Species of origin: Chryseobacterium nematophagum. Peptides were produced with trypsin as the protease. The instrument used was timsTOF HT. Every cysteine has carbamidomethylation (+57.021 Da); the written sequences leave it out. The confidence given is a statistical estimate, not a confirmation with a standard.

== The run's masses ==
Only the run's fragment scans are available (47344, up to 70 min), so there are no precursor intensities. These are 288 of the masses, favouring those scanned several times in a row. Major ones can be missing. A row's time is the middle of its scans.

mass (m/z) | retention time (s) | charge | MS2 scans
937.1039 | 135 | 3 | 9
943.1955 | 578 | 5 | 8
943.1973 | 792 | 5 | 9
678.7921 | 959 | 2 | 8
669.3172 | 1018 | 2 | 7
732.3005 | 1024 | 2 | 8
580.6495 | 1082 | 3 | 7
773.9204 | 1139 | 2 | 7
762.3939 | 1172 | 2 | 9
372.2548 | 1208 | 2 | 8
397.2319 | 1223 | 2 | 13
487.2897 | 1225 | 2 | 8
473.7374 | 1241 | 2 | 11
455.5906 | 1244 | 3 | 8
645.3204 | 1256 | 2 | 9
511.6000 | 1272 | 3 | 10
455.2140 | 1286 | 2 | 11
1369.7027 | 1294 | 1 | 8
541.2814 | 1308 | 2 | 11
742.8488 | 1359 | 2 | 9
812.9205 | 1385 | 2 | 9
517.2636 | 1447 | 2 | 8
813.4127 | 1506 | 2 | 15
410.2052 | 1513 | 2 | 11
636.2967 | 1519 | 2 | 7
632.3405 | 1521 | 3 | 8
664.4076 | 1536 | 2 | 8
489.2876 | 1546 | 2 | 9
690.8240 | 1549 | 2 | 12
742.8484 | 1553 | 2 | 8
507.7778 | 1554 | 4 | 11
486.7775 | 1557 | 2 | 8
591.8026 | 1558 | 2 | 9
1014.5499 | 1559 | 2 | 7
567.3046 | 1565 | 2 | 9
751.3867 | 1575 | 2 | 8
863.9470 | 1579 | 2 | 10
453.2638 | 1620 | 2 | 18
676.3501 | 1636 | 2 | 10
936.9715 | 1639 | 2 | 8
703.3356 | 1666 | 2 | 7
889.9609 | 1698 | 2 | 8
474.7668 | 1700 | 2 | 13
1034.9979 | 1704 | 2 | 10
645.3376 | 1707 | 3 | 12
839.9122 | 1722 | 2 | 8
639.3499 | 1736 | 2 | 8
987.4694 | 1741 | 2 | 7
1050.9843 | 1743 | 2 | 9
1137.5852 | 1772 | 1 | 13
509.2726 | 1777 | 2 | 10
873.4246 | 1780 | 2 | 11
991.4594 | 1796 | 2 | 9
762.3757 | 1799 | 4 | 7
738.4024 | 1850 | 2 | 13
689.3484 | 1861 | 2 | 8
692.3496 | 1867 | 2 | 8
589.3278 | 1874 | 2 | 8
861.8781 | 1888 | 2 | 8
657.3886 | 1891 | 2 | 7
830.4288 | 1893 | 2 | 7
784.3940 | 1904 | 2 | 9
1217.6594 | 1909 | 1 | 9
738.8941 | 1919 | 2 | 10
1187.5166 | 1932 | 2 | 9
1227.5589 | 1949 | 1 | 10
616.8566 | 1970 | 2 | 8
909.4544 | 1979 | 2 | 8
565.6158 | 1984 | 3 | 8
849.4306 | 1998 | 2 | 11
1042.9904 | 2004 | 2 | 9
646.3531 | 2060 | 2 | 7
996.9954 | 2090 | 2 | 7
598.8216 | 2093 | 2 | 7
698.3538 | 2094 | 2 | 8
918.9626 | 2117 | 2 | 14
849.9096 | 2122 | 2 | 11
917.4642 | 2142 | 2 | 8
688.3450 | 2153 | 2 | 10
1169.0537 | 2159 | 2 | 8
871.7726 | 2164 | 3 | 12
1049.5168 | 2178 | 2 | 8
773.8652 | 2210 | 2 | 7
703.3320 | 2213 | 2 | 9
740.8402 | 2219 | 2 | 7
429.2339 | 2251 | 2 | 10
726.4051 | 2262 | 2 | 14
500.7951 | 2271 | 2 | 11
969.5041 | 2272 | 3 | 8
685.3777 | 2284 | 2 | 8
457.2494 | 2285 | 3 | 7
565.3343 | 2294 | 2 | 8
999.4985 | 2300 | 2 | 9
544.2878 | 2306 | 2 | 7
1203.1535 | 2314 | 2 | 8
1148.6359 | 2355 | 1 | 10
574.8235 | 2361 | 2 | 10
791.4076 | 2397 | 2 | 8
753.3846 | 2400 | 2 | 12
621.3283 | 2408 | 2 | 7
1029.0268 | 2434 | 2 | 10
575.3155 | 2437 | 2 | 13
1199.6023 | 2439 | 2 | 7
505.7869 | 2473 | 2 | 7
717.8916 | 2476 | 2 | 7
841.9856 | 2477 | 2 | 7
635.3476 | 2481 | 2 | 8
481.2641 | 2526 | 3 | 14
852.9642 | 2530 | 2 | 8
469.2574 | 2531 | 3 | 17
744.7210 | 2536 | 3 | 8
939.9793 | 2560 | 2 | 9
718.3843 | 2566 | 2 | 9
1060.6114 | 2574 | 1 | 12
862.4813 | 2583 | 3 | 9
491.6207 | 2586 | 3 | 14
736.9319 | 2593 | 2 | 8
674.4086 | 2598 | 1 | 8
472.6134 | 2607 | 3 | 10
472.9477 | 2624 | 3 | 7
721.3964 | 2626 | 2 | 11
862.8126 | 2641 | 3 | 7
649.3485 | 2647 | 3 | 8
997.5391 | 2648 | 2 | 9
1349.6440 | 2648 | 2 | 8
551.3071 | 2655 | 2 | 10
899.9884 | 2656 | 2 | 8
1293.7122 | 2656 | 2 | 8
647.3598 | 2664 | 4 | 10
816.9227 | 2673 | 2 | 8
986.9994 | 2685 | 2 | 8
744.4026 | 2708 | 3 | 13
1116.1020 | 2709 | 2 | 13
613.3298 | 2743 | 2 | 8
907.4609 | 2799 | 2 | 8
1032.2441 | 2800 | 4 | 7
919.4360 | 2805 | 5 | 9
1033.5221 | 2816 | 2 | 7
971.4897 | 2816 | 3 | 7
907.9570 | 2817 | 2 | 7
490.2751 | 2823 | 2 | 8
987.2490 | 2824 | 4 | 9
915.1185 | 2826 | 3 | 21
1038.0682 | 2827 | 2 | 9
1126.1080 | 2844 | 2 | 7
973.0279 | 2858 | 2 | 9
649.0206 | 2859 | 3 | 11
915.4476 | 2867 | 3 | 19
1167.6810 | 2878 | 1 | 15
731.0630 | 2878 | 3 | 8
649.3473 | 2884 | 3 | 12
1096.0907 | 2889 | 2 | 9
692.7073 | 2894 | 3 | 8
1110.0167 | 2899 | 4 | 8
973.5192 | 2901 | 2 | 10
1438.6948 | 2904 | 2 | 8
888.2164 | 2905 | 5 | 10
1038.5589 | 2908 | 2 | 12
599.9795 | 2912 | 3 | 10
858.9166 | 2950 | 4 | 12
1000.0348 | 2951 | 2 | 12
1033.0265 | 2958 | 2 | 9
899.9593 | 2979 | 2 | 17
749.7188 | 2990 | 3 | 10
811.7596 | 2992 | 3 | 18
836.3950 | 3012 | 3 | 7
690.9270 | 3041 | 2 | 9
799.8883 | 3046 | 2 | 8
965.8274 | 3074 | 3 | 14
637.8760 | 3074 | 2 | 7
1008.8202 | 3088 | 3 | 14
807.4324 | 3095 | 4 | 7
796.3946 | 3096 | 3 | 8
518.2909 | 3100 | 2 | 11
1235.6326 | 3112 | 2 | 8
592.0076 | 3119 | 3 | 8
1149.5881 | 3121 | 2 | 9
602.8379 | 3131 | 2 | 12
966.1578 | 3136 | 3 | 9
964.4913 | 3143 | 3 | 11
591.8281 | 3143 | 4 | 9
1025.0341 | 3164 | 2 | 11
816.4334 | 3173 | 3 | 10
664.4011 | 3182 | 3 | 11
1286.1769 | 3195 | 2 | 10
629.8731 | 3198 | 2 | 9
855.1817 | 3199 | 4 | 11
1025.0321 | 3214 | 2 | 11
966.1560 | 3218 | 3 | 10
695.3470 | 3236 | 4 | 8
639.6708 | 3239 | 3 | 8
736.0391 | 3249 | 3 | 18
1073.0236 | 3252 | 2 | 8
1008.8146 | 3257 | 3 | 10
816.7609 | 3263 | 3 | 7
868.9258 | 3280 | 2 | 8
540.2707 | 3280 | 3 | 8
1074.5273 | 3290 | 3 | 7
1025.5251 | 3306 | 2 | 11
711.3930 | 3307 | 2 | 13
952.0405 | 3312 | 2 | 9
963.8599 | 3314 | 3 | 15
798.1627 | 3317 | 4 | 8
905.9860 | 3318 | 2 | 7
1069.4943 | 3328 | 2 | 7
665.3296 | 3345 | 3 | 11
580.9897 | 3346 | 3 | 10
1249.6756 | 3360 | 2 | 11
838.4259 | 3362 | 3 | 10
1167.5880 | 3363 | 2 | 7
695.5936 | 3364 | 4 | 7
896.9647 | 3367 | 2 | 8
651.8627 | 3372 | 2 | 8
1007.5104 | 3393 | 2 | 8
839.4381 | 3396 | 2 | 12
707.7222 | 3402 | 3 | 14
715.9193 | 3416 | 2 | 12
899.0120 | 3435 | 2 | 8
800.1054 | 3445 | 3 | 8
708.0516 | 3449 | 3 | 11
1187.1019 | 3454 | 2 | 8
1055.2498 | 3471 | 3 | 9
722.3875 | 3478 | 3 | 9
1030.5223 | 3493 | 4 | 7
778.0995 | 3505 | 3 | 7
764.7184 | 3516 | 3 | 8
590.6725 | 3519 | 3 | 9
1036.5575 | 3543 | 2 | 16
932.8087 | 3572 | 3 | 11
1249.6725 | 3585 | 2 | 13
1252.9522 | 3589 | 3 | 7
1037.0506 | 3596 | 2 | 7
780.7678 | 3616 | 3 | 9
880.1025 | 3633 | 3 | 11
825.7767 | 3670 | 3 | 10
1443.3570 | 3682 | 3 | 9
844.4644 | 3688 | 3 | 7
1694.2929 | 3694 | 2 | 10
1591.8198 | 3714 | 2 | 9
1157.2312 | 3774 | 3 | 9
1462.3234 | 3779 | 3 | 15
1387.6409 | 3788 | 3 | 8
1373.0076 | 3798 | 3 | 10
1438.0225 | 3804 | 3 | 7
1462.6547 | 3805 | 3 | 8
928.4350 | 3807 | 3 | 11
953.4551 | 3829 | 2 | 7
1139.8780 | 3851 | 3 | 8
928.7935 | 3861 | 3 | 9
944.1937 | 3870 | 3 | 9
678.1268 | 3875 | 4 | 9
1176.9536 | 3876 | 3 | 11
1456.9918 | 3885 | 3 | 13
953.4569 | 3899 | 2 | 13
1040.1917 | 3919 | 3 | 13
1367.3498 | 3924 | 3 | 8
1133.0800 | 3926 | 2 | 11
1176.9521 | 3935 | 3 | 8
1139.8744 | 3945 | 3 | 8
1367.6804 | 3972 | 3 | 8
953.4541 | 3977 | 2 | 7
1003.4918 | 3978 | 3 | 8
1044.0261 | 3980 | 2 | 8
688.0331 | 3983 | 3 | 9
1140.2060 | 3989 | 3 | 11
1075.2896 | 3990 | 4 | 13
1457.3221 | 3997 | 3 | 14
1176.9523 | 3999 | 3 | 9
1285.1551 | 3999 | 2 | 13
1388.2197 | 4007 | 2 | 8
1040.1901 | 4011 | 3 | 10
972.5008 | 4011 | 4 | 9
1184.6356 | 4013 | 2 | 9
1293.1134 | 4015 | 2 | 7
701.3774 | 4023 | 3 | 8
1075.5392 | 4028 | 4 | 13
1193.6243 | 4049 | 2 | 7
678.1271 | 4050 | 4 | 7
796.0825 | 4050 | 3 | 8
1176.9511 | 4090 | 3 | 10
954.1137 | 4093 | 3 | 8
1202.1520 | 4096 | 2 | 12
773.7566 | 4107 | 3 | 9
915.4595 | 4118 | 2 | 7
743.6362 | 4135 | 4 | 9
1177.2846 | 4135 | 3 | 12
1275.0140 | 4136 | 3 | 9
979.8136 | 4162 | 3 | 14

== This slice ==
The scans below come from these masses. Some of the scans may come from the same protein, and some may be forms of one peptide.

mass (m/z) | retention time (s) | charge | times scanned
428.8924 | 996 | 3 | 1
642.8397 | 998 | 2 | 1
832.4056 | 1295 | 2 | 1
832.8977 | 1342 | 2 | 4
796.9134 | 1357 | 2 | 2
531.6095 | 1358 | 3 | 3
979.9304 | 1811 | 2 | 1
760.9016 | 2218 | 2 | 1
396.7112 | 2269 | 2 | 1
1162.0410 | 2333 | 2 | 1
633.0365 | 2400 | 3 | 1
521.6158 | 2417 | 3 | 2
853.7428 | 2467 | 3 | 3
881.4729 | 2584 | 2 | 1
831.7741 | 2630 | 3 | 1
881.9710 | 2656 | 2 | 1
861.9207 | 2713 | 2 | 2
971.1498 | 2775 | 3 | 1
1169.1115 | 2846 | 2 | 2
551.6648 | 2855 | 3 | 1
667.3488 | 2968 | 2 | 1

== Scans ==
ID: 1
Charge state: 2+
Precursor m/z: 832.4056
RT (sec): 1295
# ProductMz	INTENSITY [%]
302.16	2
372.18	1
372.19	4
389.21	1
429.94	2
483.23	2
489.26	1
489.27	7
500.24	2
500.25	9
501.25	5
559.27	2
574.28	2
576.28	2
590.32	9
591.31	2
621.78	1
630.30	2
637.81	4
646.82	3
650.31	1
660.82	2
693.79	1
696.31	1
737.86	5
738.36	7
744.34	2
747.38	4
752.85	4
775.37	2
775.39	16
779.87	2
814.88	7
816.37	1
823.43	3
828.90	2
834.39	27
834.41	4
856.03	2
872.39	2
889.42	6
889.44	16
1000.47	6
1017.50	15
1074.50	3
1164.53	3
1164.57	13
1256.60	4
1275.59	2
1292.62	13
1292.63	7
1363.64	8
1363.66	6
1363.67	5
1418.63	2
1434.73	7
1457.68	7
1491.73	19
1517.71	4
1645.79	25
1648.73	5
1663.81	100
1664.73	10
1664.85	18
Marked peaks: 489.27: y4 | 590.32: y5 | 775.39: y7 | 889.44: y8 | 1017.50: y9 | 1164.57: y10 | 1292.62: y11 | 646.82: y11(2+) | 1363.66: y12 | 1491.73: y13 | 372.19: b4 | 500.25: b5 | 775.37: b7 | 889.42: b8 | 1074.50: b10 | 1418.63: b13 | 1517.71: b14 | 1000.47: y9-NH3 | 574.28: y10-NH3(2+) | 1275.59: y11-NH3 | 637.81: y11-H2O(2+) | 737.86: y13-NH3(2+) | 483.23: b5-NH3 | 630.30: b6-NH3 | 872.39: b8-NH3 | 747.38: a7 | 1663.81: prec | 738.36: y13-NH3(2+) 13C
Putative peptide: TAQAQFQNGQTDQVK
ID confidence: secure, 99%

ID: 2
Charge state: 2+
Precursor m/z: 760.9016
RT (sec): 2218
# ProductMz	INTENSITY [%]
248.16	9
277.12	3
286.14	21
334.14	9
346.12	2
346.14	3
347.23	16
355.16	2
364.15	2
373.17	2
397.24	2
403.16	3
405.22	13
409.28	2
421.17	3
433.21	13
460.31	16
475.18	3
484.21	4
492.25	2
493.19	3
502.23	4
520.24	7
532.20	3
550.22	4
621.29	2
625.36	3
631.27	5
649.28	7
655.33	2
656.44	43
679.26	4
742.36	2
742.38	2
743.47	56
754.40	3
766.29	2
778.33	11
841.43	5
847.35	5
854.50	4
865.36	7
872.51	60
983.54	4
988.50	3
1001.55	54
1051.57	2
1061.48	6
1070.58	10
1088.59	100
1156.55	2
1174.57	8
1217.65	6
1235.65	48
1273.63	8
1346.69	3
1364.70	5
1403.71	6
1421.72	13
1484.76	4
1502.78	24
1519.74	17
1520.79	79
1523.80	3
Marked peaks: 248.16: y2 | 347.23: y3 | 460.31: y4 | 656.44: y6 | 743.47: y7 | 872.51: y8 | 1001.55: y9 | 1088.59: y10 | 1235.65: y11 | 1364.70: y12 | 1421.72: y13 | 286.14: b3 | 433.21: b4 | 520.24: b5 | 649.28: b6 | 778.33: b7 | 865.36: b8 | 1061.48: b10 | 1174.57: b11 | 1273.63: b12 | 854.50: y8-H2O | 983.54: y9-H2O | 1070.58: y10-H2O | 1217.65: y11-H2O | 1346.69: y12-H2O | 1403.71: y13-H2O | 502.23: b5-H2O | 631.27: b6-H2O | 847.35: b8-H2O | 1156.55: b11-H2O | 405.22: a4 | 492.25: a5 | 621.29: a6 | 1520.79: prec | 277.12: int. EF | 334.14: int. GEF | 346.12: int. SEE | 346.14: int. EFS-H2O | 364.15: int. EFS | 397.24: int. SPVL | 409.28: int. PVLV | 421.17: int. GEFS | 493.19: int. EFSE
Putative peptide: VGEFSEESPVLVTK
ID confidence: secure, 99%

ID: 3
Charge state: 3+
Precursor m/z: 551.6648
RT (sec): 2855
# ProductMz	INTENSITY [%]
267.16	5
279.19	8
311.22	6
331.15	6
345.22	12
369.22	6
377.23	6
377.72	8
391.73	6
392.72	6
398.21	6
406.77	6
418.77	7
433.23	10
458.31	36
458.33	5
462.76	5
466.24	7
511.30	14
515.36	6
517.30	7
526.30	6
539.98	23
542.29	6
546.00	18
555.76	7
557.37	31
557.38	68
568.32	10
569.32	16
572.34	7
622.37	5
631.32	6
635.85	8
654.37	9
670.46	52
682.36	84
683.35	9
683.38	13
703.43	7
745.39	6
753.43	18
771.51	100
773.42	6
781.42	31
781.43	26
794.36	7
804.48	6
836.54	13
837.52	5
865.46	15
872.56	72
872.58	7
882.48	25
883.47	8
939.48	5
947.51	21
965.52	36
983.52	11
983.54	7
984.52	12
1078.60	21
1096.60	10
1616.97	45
Marked peaks: 345.22: y3 | 458.31: y4 | 557.38: y5 | 279.19: y5(2+) | 670.46: y6 | 771.51: y7 | 872.56: y8 | 398.21: b4 | 511.30: b5 | 568.32: b6 | 682.36: b7 | 781.43: b8 | 882.48: b9 | 983.52: b10 | 1096.60: b11 | 865.46: b9-NH3 | 433.23: b9-NH3(2+) | 965.52: b10-H2O | 1078.60: b11-H2O | 654.37: a7 | 753.43: a8 | 546.00: prec-NH3(3+) | 984.52: b10 13C
Putative peptide: GRPSLGNVTTIVLGIR
ID confidence: secure, 99%

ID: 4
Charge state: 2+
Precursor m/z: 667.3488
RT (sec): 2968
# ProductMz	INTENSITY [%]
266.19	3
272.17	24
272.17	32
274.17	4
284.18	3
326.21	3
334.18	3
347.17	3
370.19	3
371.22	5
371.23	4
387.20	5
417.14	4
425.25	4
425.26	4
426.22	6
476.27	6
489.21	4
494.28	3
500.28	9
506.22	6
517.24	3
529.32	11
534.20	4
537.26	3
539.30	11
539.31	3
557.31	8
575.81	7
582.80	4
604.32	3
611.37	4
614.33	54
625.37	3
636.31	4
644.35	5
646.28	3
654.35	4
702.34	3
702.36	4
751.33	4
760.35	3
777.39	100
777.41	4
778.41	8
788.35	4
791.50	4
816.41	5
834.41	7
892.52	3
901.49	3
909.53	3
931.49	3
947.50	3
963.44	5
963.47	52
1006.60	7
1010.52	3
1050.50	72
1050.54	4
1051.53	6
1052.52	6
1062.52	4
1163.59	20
Marked peaks: 272.17: y2 | 387.20: y3 | 500.28: y4 | 614.33: y5 | 777.39: y6 | 963.47: y7 | 1050.50: y8 | 1163.59: y9 | 371.23: b4 | 557.31: b5 | 834.41: b7 | 947.50: b8 | 1062.52: b9 | 760.35: y6-NH3 | 517.24: y8-NH3(2+) | 539.30: b5-H2O | 702.36: b6-H2O | 816.41: b7-H2O | 529.32: a5 | 506.22: int. YNID
Putative peptide: GLLSWYNIDPR
ID confidence: secure, 99%

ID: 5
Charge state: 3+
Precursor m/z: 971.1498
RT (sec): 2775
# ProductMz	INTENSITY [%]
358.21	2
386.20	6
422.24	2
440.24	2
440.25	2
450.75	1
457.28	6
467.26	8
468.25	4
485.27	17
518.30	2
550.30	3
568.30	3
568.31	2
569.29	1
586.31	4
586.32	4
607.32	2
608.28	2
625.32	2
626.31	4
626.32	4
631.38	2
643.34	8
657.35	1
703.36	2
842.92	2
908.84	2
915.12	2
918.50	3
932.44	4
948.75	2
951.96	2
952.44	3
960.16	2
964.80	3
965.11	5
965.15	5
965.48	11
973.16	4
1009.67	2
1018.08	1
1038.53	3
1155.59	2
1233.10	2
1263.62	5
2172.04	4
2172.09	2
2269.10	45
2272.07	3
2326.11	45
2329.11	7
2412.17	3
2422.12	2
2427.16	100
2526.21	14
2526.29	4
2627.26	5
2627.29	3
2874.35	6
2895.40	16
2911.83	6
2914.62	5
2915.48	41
Marked peaks: 518.30: y5 | 631.38: y6 | 1038.53: y9 | 842.92: y14(2+) | 951.96: y16(2+) | 2172.04: y19 | 2269.10: y20 | 2326.11: y21 | 2427.16: y22 | 1263.62: y23(2+) | 2627.26: y24 | 386.20: b4 | 485.27: b5 | 586.32: b6 | 643.34: b7 | 1233.10: b23(2+) | 358.21: y3-H2O | 467.26: b5-H2O | 468.25: b5-NH3 | 568.31: b6-H2O | 569.29: b6-NH3 | 457.28: a5 | 965.15: prec-H2O(3+) | 965.48: prec-NH3(3+)
Putative peptide: IGNTVTGPPTAMSPEEYKEFMLAAQTK
ID confidence: probable, 90%

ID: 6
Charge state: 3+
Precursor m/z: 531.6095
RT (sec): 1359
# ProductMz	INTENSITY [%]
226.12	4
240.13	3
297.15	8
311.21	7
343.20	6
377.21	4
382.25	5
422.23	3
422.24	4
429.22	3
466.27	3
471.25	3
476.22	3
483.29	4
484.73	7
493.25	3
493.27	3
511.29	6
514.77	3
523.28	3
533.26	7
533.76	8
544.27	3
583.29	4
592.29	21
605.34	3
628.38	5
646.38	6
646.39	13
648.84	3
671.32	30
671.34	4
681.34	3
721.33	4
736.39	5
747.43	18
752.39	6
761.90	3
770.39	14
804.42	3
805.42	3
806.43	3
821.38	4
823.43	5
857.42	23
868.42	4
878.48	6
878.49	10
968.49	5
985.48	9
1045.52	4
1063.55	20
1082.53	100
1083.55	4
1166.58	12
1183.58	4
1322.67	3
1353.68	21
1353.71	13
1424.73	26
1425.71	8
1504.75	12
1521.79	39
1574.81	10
Marked peaks: 671.32: y6 | 770.39: y7 | 857.42: y8 | 429.22: y8(2+) | 985.48: y9 | 493.25: y9(2+) | 1082.53: y10 | 1183.58: y11 | 592.29: y11(2+) | 648.84: y12(2+) | 1353.68: y13 | 1424.73: y14 | 1521.79: y15 | 240.13: b3 | 297.15: b4 | 511.29: b6 | 736.39: b8 | 823.43: b9 | 752.39: y7-H2O | 484.73: y9-NH3(2+) | 533.26: y10-NH3(2+) | 583.29: y11-H2O(2+) | 1504.75: y15-NH3 | 493.27: b6-H2O | 805.42: b9-H2O | 483.29: a6 | 343.20: int. AGIT | 533.76: y10-NH3(2+) 13C
Putative peptide: APAGITPQSVSNHASR
ID confidence: secure, 99%

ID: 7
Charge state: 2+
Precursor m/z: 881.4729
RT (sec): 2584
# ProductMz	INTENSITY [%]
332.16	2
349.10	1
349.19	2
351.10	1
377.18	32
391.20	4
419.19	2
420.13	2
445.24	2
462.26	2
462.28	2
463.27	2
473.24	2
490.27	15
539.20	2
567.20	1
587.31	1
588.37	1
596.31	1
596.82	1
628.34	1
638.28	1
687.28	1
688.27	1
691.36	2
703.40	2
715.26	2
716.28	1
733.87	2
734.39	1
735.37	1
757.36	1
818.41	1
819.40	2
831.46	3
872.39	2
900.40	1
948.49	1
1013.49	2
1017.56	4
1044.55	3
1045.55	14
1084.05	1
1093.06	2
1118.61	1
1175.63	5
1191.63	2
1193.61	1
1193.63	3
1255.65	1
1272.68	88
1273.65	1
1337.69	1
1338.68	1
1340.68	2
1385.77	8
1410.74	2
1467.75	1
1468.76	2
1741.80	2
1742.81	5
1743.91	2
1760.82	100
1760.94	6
Marked peaks: 588.37: y5 | 703.40: y6 | 831.46: y7 | 1017.56: y9 | 1118.61: y10 | 1175.63: y11 | 1272.68: y12 | 1385.77: y13 | 377.18: b3 | 490.27: b4 | 587.31: b5 | 1255.65: y12-NH3 | 473.24: b4-NH3 | 349.19: a3 | 391.20: int. NYL
Putative peptide: VNYLPGTSVQDTNLLK
ID confidence: secure, 99%

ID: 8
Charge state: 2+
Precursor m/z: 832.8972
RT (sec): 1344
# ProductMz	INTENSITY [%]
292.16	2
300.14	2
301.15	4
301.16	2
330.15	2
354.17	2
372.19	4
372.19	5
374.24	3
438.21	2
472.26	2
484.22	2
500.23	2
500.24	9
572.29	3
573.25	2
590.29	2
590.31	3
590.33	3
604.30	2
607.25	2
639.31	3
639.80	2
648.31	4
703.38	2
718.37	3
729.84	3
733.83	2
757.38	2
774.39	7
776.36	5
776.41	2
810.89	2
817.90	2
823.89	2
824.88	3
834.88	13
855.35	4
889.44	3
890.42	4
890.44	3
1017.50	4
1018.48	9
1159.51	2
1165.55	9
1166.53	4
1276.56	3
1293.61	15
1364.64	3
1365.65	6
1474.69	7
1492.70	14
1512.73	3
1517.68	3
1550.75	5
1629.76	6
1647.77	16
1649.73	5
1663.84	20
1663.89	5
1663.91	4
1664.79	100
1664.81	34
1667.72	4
Against scan 1, the neutral mass is about 0.98 Da heavier. Shared peaks include that scan's b4, b5, y5 and y8. Moved by the same mass: scan 1's b7 to 776.36, y9 to 1018.48, y10 to 1165.55, y11 to 1293.61, y12 to 1364.64.
Marked peaks: 374.24: y3 | 590.31: y5 | 718.37: y6 | 889.44: y8 | 1018.48: y9 | 1165.55: y10 | 1293.61: y11 | 1364.64: y12 | 1492.70: y13 | 301.15: b3 | 372.19: b4 | 500.24: b5 | 776.36: b7 | 757.38: y7-H2O | 1474.69: y13-H2O | 354.17: b4-H2O | 1159.51: b11-NH3 | 823.89: prec-H2O(2+) | 1664.79: prec
Putative peptide: TAQAQFQ(deam)NGQTDQVK
ID confidence: uncertain, 55%
Not ruled out: TAQAQFQN(deam)GQTDQVK (uncertain, 45%)

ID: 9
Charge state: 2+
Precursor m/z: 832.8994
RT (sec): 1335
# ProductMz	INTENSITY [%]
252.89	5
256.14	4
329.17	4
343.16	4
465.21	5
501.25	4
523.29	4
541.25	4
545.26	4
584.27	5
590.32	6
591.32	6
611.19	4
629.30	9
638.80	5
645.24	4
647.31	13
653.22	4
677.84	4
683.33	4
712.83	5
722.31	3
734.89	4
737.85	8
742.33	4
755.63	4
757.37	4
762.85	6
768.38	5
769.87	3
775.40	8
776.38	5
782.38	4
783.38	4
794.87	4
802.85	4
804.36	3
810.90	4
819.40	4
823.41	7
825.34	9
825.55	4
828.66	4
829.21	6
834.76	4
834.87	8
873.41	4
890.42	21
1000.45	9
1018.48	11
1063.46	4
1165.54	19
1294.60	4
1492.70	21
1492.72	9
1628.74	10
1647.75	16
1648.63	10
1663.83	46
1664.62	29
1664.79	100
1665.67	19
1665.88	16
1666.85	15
Against scan 1, this peptide measures about 0.99 Da heavier. Recurring here: scan 1's y5 and y7. Moved by the same mass: that scan's y8 to 890.42, y9 to 1018.48, y10 to 1165.54, y13 to 1492.70.
Marked peaks: 590.32: y5 | 775.40: y7 | 890.42: y8 | 1018.48: y9 | 1165.54: y10 | 1492.70: y13 | 782.38: y14(2+) | 647.31: b6 | 873.41: y8-NH3 | 638.80: y11-NH3(2+) | 737.85: y13-H2O(2+) | 629.30: b6-H2O | 757.37: b7-H2O | 1664.79: prec | 343.16: int. DQV
Putative peptide: TAQAQFQN(deam)GQTDQVK
ID confidence: uncertain, 50%
Not ruled out: TAQAQFQNGQ(deam)TDQVK (uncertain, 45%)

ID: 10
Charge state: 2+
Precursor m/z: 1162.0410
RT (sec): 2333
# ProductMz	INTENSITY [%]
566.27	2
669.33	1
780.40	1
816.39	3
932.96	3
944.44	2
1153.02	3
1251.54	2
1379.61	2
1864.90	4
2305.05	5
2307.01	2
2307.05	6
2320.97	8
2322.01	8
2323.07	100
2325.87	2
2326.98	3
Marked peaks: 566.27: y5 | 780.40: y7 | 1379.61: y14 | 1864.90: y18 | 932.96: y18(2+) | 669.33: b6 | 816.39: b7 | 944.44: b8 | 1153.02: prec-H2O(2+) | 2323.07: prec
Putative peptide: NQTDPLFQGAGANNDITNGYGR
ID confidence: probable, 90%

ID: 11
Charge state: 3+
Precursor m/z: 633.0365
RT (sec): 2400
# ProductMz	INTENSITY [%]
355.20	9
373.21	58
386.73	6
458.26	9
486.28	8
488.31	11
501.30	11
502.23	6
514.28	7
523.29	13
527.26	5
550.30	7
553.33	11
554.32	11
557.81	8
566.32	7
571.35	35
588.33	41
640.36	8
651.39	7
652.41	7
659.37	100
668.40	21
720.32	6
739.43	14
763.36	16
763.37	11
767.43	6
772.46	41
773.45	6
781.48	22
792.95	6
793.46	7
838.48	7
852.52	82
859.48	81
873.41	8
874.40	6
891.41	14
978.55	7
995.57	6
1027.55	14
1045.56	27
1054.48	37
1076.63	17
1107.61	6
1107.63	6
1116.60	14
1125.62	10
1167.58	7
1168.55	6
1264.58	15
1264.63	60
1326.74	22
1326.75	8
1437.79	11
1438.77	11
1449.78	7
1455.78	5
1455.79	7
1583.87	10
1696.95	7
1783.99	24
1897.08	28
Marked peaks: 373.21: y3 | 501.30: y4 | 588.33: y5 | 659.37: y6 | 772.46: y7 | 386.73: y7(2+) | 859.48: y8 | 1045.56: y9 | 1116.60: y10 | 1326.74: y12 | 1455.79: y13 | 1583.87: y14 | 1696.95: y15 | 566.32: y15(3+) | 1783.99: y16 | 571.35: b5 | 668.40: b6 | 781.48: b7 | 852.52: b8 | 1125.62: b10 | 355.20: y3-H2O | 1027.55: y9-H2O | 514.28: y9-H2O(2+) | 550.30: y10-NH3(2+) | 1438.77: y13-NH3 | 553.33: b5-H2O | 554.32: b5-NH3 | 1107.63: b10-H2O | 1897.08: prec
Putative peptide: ISLKEPIAWSLASKPEK
ID confidence: secure, 99%

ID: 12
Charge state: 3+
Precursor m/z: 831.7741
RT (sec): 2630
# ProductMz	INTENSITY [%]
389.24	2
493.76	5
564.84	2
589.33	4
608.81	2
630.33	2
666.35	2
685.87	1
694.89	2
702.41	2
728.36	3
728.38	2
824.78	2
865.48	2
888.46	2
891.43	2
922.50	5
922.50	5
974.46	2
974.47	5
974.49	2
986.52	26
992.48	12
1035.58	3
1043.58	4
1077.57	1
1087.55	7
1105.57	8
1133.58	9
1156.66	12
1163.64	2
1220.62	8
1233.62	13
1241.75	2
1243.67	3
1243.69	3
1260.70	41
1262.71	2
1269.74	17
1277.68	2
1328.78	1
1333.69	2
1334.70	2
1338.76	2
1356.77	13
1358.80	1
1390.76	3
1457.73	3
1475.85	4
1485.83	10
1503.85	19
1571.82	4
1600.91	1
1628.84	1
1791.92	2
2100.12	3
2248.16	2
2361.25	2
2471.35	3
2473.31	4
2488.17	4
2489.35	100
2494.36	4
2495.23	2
Marked peaks: 589.33: y5 | 702.41: y6 | 865.48: y7 | 922.50: y8 | 1035.58: y9 | 1163.64: y10 | 1260.70: y11 | 694.89: y12(2+) | 728.36: b6 | 891.43: b7 | 992.48: b8 | 1105.57: b9 | 1233.62: b10 | 1571.82: b13 | 1628.84: b14 | 1791.92: b15 | 1243.67: y11-NH3 | 685.87: y12-H2O(2+) | 974.47: b8-H2O | 1087.55: b9-H2O | 1077.57: a9
Putative peptide: RLNTNEYTLQPQLGYISLNQK
ID confidence: secure, 99%
Probable co-eluting peptide: KLAASEKSEVIISFPNSEGILEK (3+, m/z 830.46): 389.24: y3 | 986.52: y9 | 1043.58: b10 | 1133.58: y10 | 1156.66: b11 | 1220.62: y11 | 1269.74: b12 | 1333.69: y12 | 1356.77: b13 | 1503.85: b14 | 2248.16: y21 | 2361.25: y22

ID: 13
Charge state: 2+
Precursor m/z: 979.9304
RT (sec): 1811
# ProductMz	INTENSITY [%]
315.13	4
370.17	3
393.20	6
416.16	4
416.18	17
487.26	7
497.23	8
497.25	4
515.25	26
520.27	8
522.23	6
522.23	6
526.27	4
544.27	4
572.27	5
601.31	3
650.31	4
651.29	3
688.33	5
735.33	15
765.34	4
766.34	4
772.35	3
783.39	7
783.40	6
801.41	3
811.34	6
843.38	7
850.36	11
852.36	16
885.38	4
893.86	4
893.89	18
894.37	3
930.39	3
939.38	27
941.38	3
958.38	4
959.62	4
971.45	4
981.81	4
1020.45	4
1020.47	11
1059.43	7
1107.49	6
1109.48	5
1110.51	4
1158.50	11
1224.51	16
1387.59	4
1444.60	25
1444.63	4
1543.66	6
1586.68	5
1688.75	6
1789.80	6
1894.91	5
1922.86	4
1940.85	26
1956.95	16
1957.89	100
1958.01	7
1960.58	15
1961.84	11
Marked peaks: 393.20: y3 | 522.23: y4 | 852.36: y7 | 939.38: y8 | 1109.48: y10 | 1224.51: y11 | 1387.59: y12 | 1444.60: y13 | 1543.66: y14 | 772.35: y14(2+) | 893.89: y16(2+) | 416.18: b4 | 515.25: b5 | 572.27: b6 | 735.33: b7 | 850.36: b8 | 1020.47: b10 | 1107.49: b11 | 885.38: y16-NH3(2+) | 497.23: b5-H2O
Putative peptide: TAQDVGYDGLSSDQESMR
ID confidence: secure, 99%
Probable co-eluting peptide: AVTTGGGGSIVTMCM(ox)GSGATK (2+, m/z 979.95): 487.26: b6 | 544.27: b7 | 688.33: b9 | 801.41: b10 | 958.38: y9 | 1059.43: y10 | 1158.50: y11

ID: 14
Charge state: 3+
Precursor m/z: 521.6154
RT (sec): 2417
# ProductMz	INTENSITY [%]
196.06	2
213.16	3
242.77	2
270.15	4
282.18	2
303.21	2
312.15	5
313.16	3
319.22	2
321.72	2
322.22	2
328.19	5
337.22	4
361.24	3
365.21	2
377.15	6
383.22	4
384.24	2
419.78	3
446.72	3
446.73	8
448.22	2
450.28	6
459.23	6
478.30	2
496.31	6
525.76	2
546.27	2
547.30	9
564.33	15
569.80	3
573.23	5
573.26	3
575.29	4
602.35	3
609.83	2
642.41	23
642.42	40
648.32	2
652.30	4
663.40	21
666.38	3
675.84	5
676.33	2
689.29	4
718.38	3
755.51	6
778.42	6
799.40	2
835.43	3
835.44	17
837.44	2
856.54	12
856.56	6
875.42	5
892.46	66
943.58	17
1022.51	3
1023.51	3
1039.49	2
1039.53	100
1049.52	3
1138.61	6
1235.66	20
Marked peaks: 303.21: y2 | 450.28: y3 | 564.33: y4 | 663.40: y5 | 778.42: y6 | 835.44: y7 | 892.46: y8 | 446.73: y8(2+) | 1039.53: y9 | 1138.61: y10 | 569.80: y10(2+) | 1235.66: y11 | 675.84: y12(2+) | 213.16: b2 | 328.19: b3 | 547.30: y4-NH3 | 1022.51: y9-NH3 | 377.15: int. FGGD | 459.23: int. DPVF | 1023.51: y9-NH3 13C
Putative peptide: VLDPVFGGDVNFKR
ID confidence: secure, 99%

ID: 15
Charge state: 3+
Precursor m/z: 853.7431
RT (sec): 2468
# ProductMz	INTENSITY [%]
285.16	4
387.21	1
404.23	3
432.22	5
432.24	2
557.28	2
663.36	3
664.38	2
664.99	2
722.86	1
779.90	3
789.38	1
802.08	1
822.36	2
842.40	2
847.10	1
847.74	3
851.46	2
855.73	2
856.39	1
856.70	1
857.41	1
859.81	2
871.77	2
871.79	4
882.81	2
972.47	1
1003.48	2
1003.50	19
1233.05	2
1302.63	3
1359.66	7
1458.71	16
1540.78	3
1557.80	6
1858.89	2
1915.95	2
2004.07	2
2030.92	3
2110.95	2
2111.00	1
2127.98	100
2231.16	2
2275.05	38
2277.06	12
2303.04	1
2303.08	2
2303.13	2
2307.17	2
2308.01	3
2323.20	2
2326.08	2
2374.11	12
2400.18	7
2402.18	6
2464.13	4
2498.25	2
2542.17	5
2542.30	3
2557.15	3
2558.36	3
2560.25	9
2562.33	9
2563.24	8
Marked peaks: 2030.92: y17 | 2127.98: y18 | 2275.05: y19 | 2374.11: y20 | 285.16: b3 | 432.22: b4 | 2110.95: y18-NH3 | 404.23: a4 | 847.74: prec-H2O(3+)
Putative peptide: GQVFPGDTNPYDNGEQYIFNRK
ID confidence: uncertain, 60%
Not ruled out: other (uncertain, 40%)

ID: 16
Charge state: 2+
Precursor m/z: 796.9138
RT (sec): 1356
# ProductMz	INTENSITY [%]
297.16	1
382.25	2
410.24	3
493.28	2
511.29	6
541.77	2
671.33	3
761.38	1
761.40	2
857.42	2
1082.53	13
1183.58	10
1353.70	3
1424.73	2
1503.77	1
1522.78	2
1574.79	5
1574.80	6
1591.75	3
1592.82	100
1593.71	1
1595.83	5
Same neutral mass as scan 6, in a different charge state and at about the same time. Recurring here: that scan's b4, b6, y6, y8, y10, y11, y13 and y14.
Marked peaks: 671.33: y6 | 857.42: y8 | 1082.53: y10 | 541.77: y10(2+) | 1183.58: y11 | 1353.70: y13 | 1424.73: y14 | 761.40: y15(2+) | 297.16: b4 | 410.24: b5 | 511.29: b6 | 1503.77: y15-H2O | 493.28: b6-H2O | 382.25: a5 | 1592.82: prec
Putative peptide: APAGITPQSVSNHASR
ID confidence: secure, 99%

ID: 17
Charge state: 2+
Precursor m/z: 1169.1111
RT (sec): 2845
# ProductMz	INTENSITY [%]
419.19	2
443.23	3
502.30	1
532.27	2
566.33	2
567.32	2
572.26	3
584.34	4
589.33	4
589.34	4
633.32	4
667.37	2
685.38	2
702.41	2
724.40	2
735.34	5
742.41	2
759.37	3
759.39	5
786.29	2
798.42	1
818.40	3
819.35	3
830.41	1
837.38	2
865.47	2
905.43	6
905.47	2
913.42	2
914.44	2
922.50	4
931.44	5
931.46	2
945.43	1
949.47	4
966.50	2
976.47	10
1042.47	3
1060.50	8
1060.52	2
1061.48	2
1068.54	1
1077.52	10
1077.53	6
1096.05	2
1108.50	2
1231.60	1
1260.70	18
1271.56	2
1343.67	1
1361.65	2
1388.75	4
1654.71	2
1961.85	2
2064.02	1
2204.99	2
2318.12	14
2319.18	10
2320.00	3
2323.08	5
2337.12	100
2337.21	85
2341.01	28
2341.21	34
Against scan 12, the neutral mass is about 156.09 Da lighter. Recurring here: that scan's y5, y6, y7, y8 and y11. Shifted by that mass: scan 12's b6 to 572.26 (b5 here), b7 to 735.34 (b6 here), b9 to 949.47 (b8 here), b10 to 1077.52 (b9 here).
Marked peaks: 502.30: y4 | 589.33: y5 | 702.41: y6 | 865.47: y7 | 922.50: y8 | 1260.70: y11 | 1388.75: y12 | 443.23: b4 | 572.26: b5 | 735.34: b6 | 949.47: b8 | 1077.52: b9 | 685.38: y6-NH3 | 905.47: y8-NH3 | 742.41: y13-H2O(2+) | 819.35: b7-NH3 | 931.44: b8-H2O | 1060.50: b9-NH3 | 2337.21: prec
Putative peptide: LNTNEYTLQPQLGYISLNQK
ID confidence: secure, 99%
Probable co-eluting peptide: VVNVTATGYYYYDAPNSQWK (2+, m/z 1170.06): 584.34: b6 | 830.41: y7 | 1068.54: b10 | 1108.50: y9 | 1231.60: b11 | 1271.56: y10 | 1654.71: y13

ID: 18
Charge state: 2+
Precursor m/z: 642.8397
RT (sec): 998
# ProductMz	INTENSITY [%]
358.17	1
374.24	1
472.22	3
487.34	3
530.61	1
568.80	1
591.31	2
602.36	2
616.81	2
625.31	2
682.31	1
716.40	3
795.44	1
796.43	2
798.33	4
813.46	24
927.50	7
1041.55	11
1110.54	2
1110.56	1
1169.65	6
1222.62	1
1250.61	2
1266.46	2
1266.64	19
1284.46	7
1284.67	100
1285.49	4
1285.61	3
Marked peaks: 374.24: y3 | 487.34: y4 | 602.36: y5 | 716.40: y6 | 813.46: y7 | 927.50: y8 | 1041.55: y9 | 1169.65: y10 | 358.17: b3 | 472.22: b4 | 798.33: b7 | 1110.56: b10 | 795.44: y7-H2O | 796.43: y7-NH3 | 1284.67: prec
Putative peptide: DKNNPNDIAKR
ID confidence: secure, 99%

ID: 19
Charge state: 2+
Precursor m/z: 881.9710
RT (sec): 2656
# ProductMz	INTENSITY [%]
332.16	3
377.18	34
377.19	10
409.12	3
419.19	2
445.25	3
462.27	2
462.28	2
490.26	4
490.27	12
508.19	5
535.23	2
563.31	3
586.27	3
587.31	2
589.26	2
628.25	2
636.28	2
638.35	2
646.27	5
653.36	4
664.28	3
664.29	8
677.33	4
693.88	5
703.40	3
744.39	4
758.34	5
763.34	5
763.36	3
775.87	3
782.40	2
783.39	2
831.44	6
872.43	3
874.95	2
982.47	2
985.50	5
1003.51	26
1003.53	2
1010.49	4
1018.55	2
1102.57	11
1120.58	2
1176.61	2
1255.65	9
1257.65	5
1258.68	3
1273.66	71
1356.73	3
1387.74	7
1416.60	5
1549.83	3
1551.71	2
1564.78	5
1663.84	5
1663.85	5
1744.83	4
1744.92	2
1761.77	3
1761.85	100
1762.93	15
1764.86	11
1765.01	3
Compared with scan 7, this peptide measures about 1.00 Da heavier. Recurring here: that scan's b3, b4, b5 and y6. Moved by the same mass: scan 7's y9 to 1018.55, y11 to 1176.61, y12 to 1273.66.
Marked peaks: 703.40: y6 | 1018.55: y9 | 1176.61: y11 | 1273.66: y12 | 693.88: y13(2+) | 1549.83: y14 | 1663.85: y15 | 377.18: b3 | 490.27: b4 | 587.31: b5 | 1102.57: y10-NH3 | 1255.65: y12-H2O | 1762.93: prec
Putative peptide: VNYLPGTSVQ(deam)DTNLLK
ID confidence: probable, 85%
Not ruled out: other (outside chance, 15%)

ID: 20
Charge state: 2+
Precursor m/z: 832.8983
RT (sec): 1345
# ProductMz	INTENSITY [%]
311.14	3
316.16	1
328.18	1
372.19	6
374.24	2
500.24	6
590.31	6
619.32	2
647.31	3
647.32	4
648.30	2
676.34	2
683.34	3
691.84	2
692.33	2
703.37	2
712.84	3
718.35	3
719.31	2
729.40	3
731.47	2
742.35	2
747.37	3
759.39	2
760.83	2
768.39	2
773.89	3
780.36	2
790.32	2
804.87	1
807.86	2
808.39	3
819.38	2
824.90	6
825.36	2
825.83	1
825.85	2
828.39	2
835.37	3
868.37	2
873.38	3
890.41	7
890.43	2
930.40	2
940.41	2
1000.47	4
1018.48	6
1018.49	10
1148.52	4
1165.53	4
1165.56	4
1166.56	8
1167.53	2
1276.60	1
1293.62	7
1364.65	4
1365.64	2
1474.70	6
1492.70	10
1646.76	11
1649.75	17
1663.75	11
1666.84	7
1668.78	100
Against scan 1, this peptide measures about 0.99 Da heavier. Shared peaks include that scan's b4, b5 and y5. Moved by the same mass: scan 1's b8 to 890.41, y9 to 1018.48, y10 to 1165.56, y11 to 1293.62, y12 to 1364.65.
Marked peaks: 374.24: y3 | 590.31: y5 | 1018.48: y9 | 1165.56: y10 | 1293.62: y11 | 1364.65: y12 | 1492.70: y13 | 372.19: b4 | 500.24: b5 | 647.31: b6 | 890.41: b8 | 1000.47: y9-H2O | 1148.52: y10-NH3 | 1276.60: y11-NH3 | 1474.70: y13-H2O | 873.38: b8-NH3 | 930.40: b9-NH3 | 619.32: a6
Putative peptide: TAQAQFQN(deam)GQTDQVK
ID confidence: uncertain, 60%
Not ruled out: TAQAQFQNGQ(deam)TDQVK (outside chance, 30%)

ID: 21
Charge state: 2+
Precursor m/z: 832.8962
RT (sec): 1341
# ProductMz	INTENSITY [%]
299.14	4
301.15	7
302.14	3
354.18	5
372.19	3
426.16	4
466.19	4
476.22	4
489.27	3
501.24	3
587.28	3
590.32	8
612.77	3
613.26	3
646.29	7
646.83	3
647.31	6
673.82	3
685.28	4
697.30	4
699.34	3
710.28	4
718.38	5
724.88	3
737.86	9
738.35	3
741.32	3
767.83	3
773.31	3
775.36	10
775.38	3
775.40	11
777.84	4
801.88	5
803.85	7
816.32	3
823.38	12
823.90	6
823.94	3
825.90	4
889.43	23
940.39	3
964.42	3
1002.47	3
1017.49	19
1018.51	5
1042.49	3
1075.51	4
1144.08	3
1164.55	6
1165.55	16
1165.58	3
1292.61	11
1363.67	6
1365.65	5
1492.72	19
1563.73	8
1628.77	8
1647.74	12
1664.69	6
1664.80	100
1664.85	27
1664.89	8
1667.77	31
Marked peaks: 489.27: y4 | 590.32: y5 | 718.38: y6 | 775.40: y7 | 1017.49: y9 | 1164.55: y10 | 1292.61: y11 | 1363.67: y12 | 301.15: b3 | 372.19: b4 | 647.31: b6 | 775.38: b7 | 889.43: b8 | 673.82: y12-NH3(2+) | 737.86: y13-NH3(2+) | 354.18: b4-H2O | 823.38: prec-H2O(2+) | 823.90: prec-NH3(2+) | 1165.55: y10 13C
Putative peptide: TAQAQFQNGQTDQVK picked at isotope +1
ID confidence: favoured, 75%
Not ruled out: TAQ(deam)AQFQNGQTDQVK (outside chance, 10%); other (outside chance, 15%)

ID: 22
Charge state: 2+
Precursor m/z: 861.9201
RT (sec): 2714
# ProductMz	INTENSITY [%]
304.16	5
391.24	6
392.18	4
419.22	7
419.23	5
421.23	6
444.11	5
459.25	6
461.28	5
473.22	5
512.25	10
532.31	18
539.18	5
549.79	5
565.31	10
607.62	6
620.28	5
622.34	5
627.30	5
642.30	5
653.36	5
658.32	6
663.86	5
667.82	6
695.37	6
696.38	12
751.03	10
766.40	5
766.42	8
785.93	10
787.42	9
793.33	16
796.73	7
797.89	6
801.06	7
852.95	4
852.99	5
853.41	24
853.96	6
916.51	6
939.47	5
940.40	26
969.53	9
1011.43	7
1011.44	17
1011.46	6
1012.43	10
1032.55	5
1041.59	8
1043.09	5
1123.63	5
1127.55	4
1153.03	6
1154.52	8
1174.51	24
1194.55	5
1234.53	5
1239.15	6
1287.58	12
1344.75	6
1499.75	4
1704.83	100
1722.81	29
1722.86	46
Marked peaks: 304.16: y2 | 793.33: y7 | 940.40: y8 | 1011.44: y9 | 1174.51: y10 | 1287.58: y11 | 797.89: y14(2+) | 419.23: b4-NH3 | 532.31: b5-NH3 | 695.37: b6-NH3 | 766.42: b7-NH3 | 853.41: prec-NH3(2+) | 461.28: int. ILYA
Putative peptide: QPPILYAFSSEGEER
ID confidence: secure, 99%

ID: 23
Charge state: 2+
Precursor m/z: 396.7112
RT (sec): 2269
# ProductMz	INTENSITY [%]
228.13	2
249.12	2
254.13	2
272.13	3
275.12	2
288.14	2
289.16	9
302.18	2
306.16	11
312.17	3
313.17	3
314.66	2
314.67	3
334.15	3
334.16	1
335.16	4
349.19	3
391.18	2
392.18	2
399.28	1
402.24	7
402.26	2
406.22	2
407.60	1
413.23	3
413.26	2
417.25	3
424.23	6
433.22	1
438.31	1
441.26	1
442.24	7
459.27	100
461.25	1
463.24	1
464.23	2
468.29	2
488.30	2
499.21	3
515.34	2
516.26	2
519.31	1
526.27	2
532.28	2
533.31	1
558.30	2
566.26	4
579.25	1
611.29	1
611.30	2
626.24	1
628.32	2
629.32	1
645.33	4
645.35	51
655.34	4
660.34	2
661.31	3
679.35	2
Marked peaks: 289.16: y3 | 402.24: y4 | 459.27: y5 | 645.35: y6 | 334.16: b2 | 391.18: b3 | 272.13: y3-NH3 | 442.24: y5-NH3 | 628.32: y6-NH3 | 314.67: y6-NH3(2+) | 306.16: a2 | 228.13: int. GIG
Putative peptide: FWGIGGR
ID confidence: secure, 99%

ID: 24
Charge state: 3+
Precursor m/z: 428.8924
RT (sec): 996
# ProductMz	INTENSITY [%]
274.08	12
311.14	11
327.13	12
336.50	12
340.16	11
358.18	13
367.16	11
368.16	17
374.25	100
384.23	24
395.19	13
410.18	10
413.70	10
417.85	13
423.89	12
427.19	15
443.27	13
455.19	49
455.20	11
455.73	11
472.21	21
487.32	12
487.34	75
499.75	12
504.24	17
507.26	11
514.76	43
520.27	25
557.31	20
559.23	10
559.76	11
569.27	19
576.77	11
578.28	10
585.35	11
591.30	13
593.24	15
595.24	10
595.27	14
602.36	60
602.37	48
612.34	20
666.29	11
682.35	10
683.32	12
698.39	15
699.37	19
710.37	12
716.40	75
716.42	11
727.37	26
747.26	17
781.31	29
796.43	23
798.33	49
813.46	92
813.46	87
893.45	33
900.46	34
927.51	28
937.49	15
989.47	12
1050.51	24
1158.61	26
Same neutral mass as scan 18, at another charge and at about the same time. The peaks in common include that scan's b4, b7, y3, y4, y5, y6, y7 and y8.
Marked peaks: 374.25: y3 | 487.34: y4 | 602.36: y5 | 716.40: y6 | 813.46: y7 | 927.51: y8 | 358.18: b3 | 472.21: b4 | 569.27: b5 | 683.32: b6 | 798.33: b7 | 585.35: y5-NH3 | 698.39: y6-H2O | 699.37: y6-NH3 | 796.43: y7-NH3 | 455.73: y8-NH3(2+) | 340.16: b3-H2O | 455.19: b4-NH3 | 666.29: b6-NH3 | 781.31: b7-NH3
Putative peptide: DKNNPNDIAKR
ID confidence: secure, 99%

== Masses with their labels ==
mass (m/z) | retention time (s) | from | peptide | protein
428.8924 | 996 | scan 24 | DKNNPNDIAKR | sprA
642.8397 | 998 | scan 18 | DKNNPNDIAKR | sprA
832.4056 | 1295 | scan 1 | TAQAQFQNGQTDQVK | sprA
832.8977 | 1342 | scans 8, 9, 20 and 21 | TAQAQFQNGQTDQVK picked at isotope +1 (uncertain) | sprA
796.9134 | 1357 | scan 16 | APAGITPQSVSNHASR | sprA
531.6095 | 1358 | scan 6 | APAGITPQSVSNHASR | sprA
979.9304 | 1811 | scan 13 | TAQDVGYDGLSSDQESMR | sprA
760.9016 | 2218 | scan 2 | VGEFSEESPVLVTK | sprA
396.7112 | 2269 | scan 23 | FWGIGGR | sprA
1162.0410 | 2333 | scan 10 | NQTDPLFQGAGANNDITNGYGR | sprA
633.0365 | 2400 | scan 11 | ISLKEPIAWSLASKPEK | sprA
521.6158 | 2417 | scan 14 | VLDPVFGGDVNFKR | sprA
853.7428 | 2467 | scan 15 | GQVFPGDTNPYDNGEQYIFNRK (uncertain) | sprA, if the peptide is right
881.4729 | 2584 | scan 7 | VNYLPGTSVQDTNLLK | sprA
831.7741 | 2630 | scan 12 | RLNTNEYTLQPQLGYISLNQK | sprA
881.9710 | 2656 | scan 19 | VNYLPGTSVQ(deam)DTNLLK | sprA
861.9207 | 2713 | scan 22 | QPPILYAFSSEGEER | sprA
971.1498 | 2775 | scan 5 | IGNTVTGPPTAMSPEEYKEFMLAAQTK | sprA
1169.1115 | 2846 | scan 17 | LNTNEYTLQPQLGYISLNQK | sprA
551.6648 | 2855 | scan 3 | GRPSLGNVTTIVLGIR | sprA
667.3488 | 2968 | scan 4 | GLLSWYNIDPR | sprA

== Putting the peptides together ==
- Scans 1, 2, 3, 4, 5, 6, 7, 8, 9, 10, 11, 12, 13, 14, 16, 17, 18, 19, 20, 21, 22, 23 and 24: 16 peptides of Cell surface protein SprA (sprA, A0A3M7TB84). These scans cover residues 62-88, 428-448, 472-485, 535-550, 823-895, 1031-1063, 1166-1180, 1420-1444 and 1449-1464 of its 2360 residues. Scan 15 may belong here too.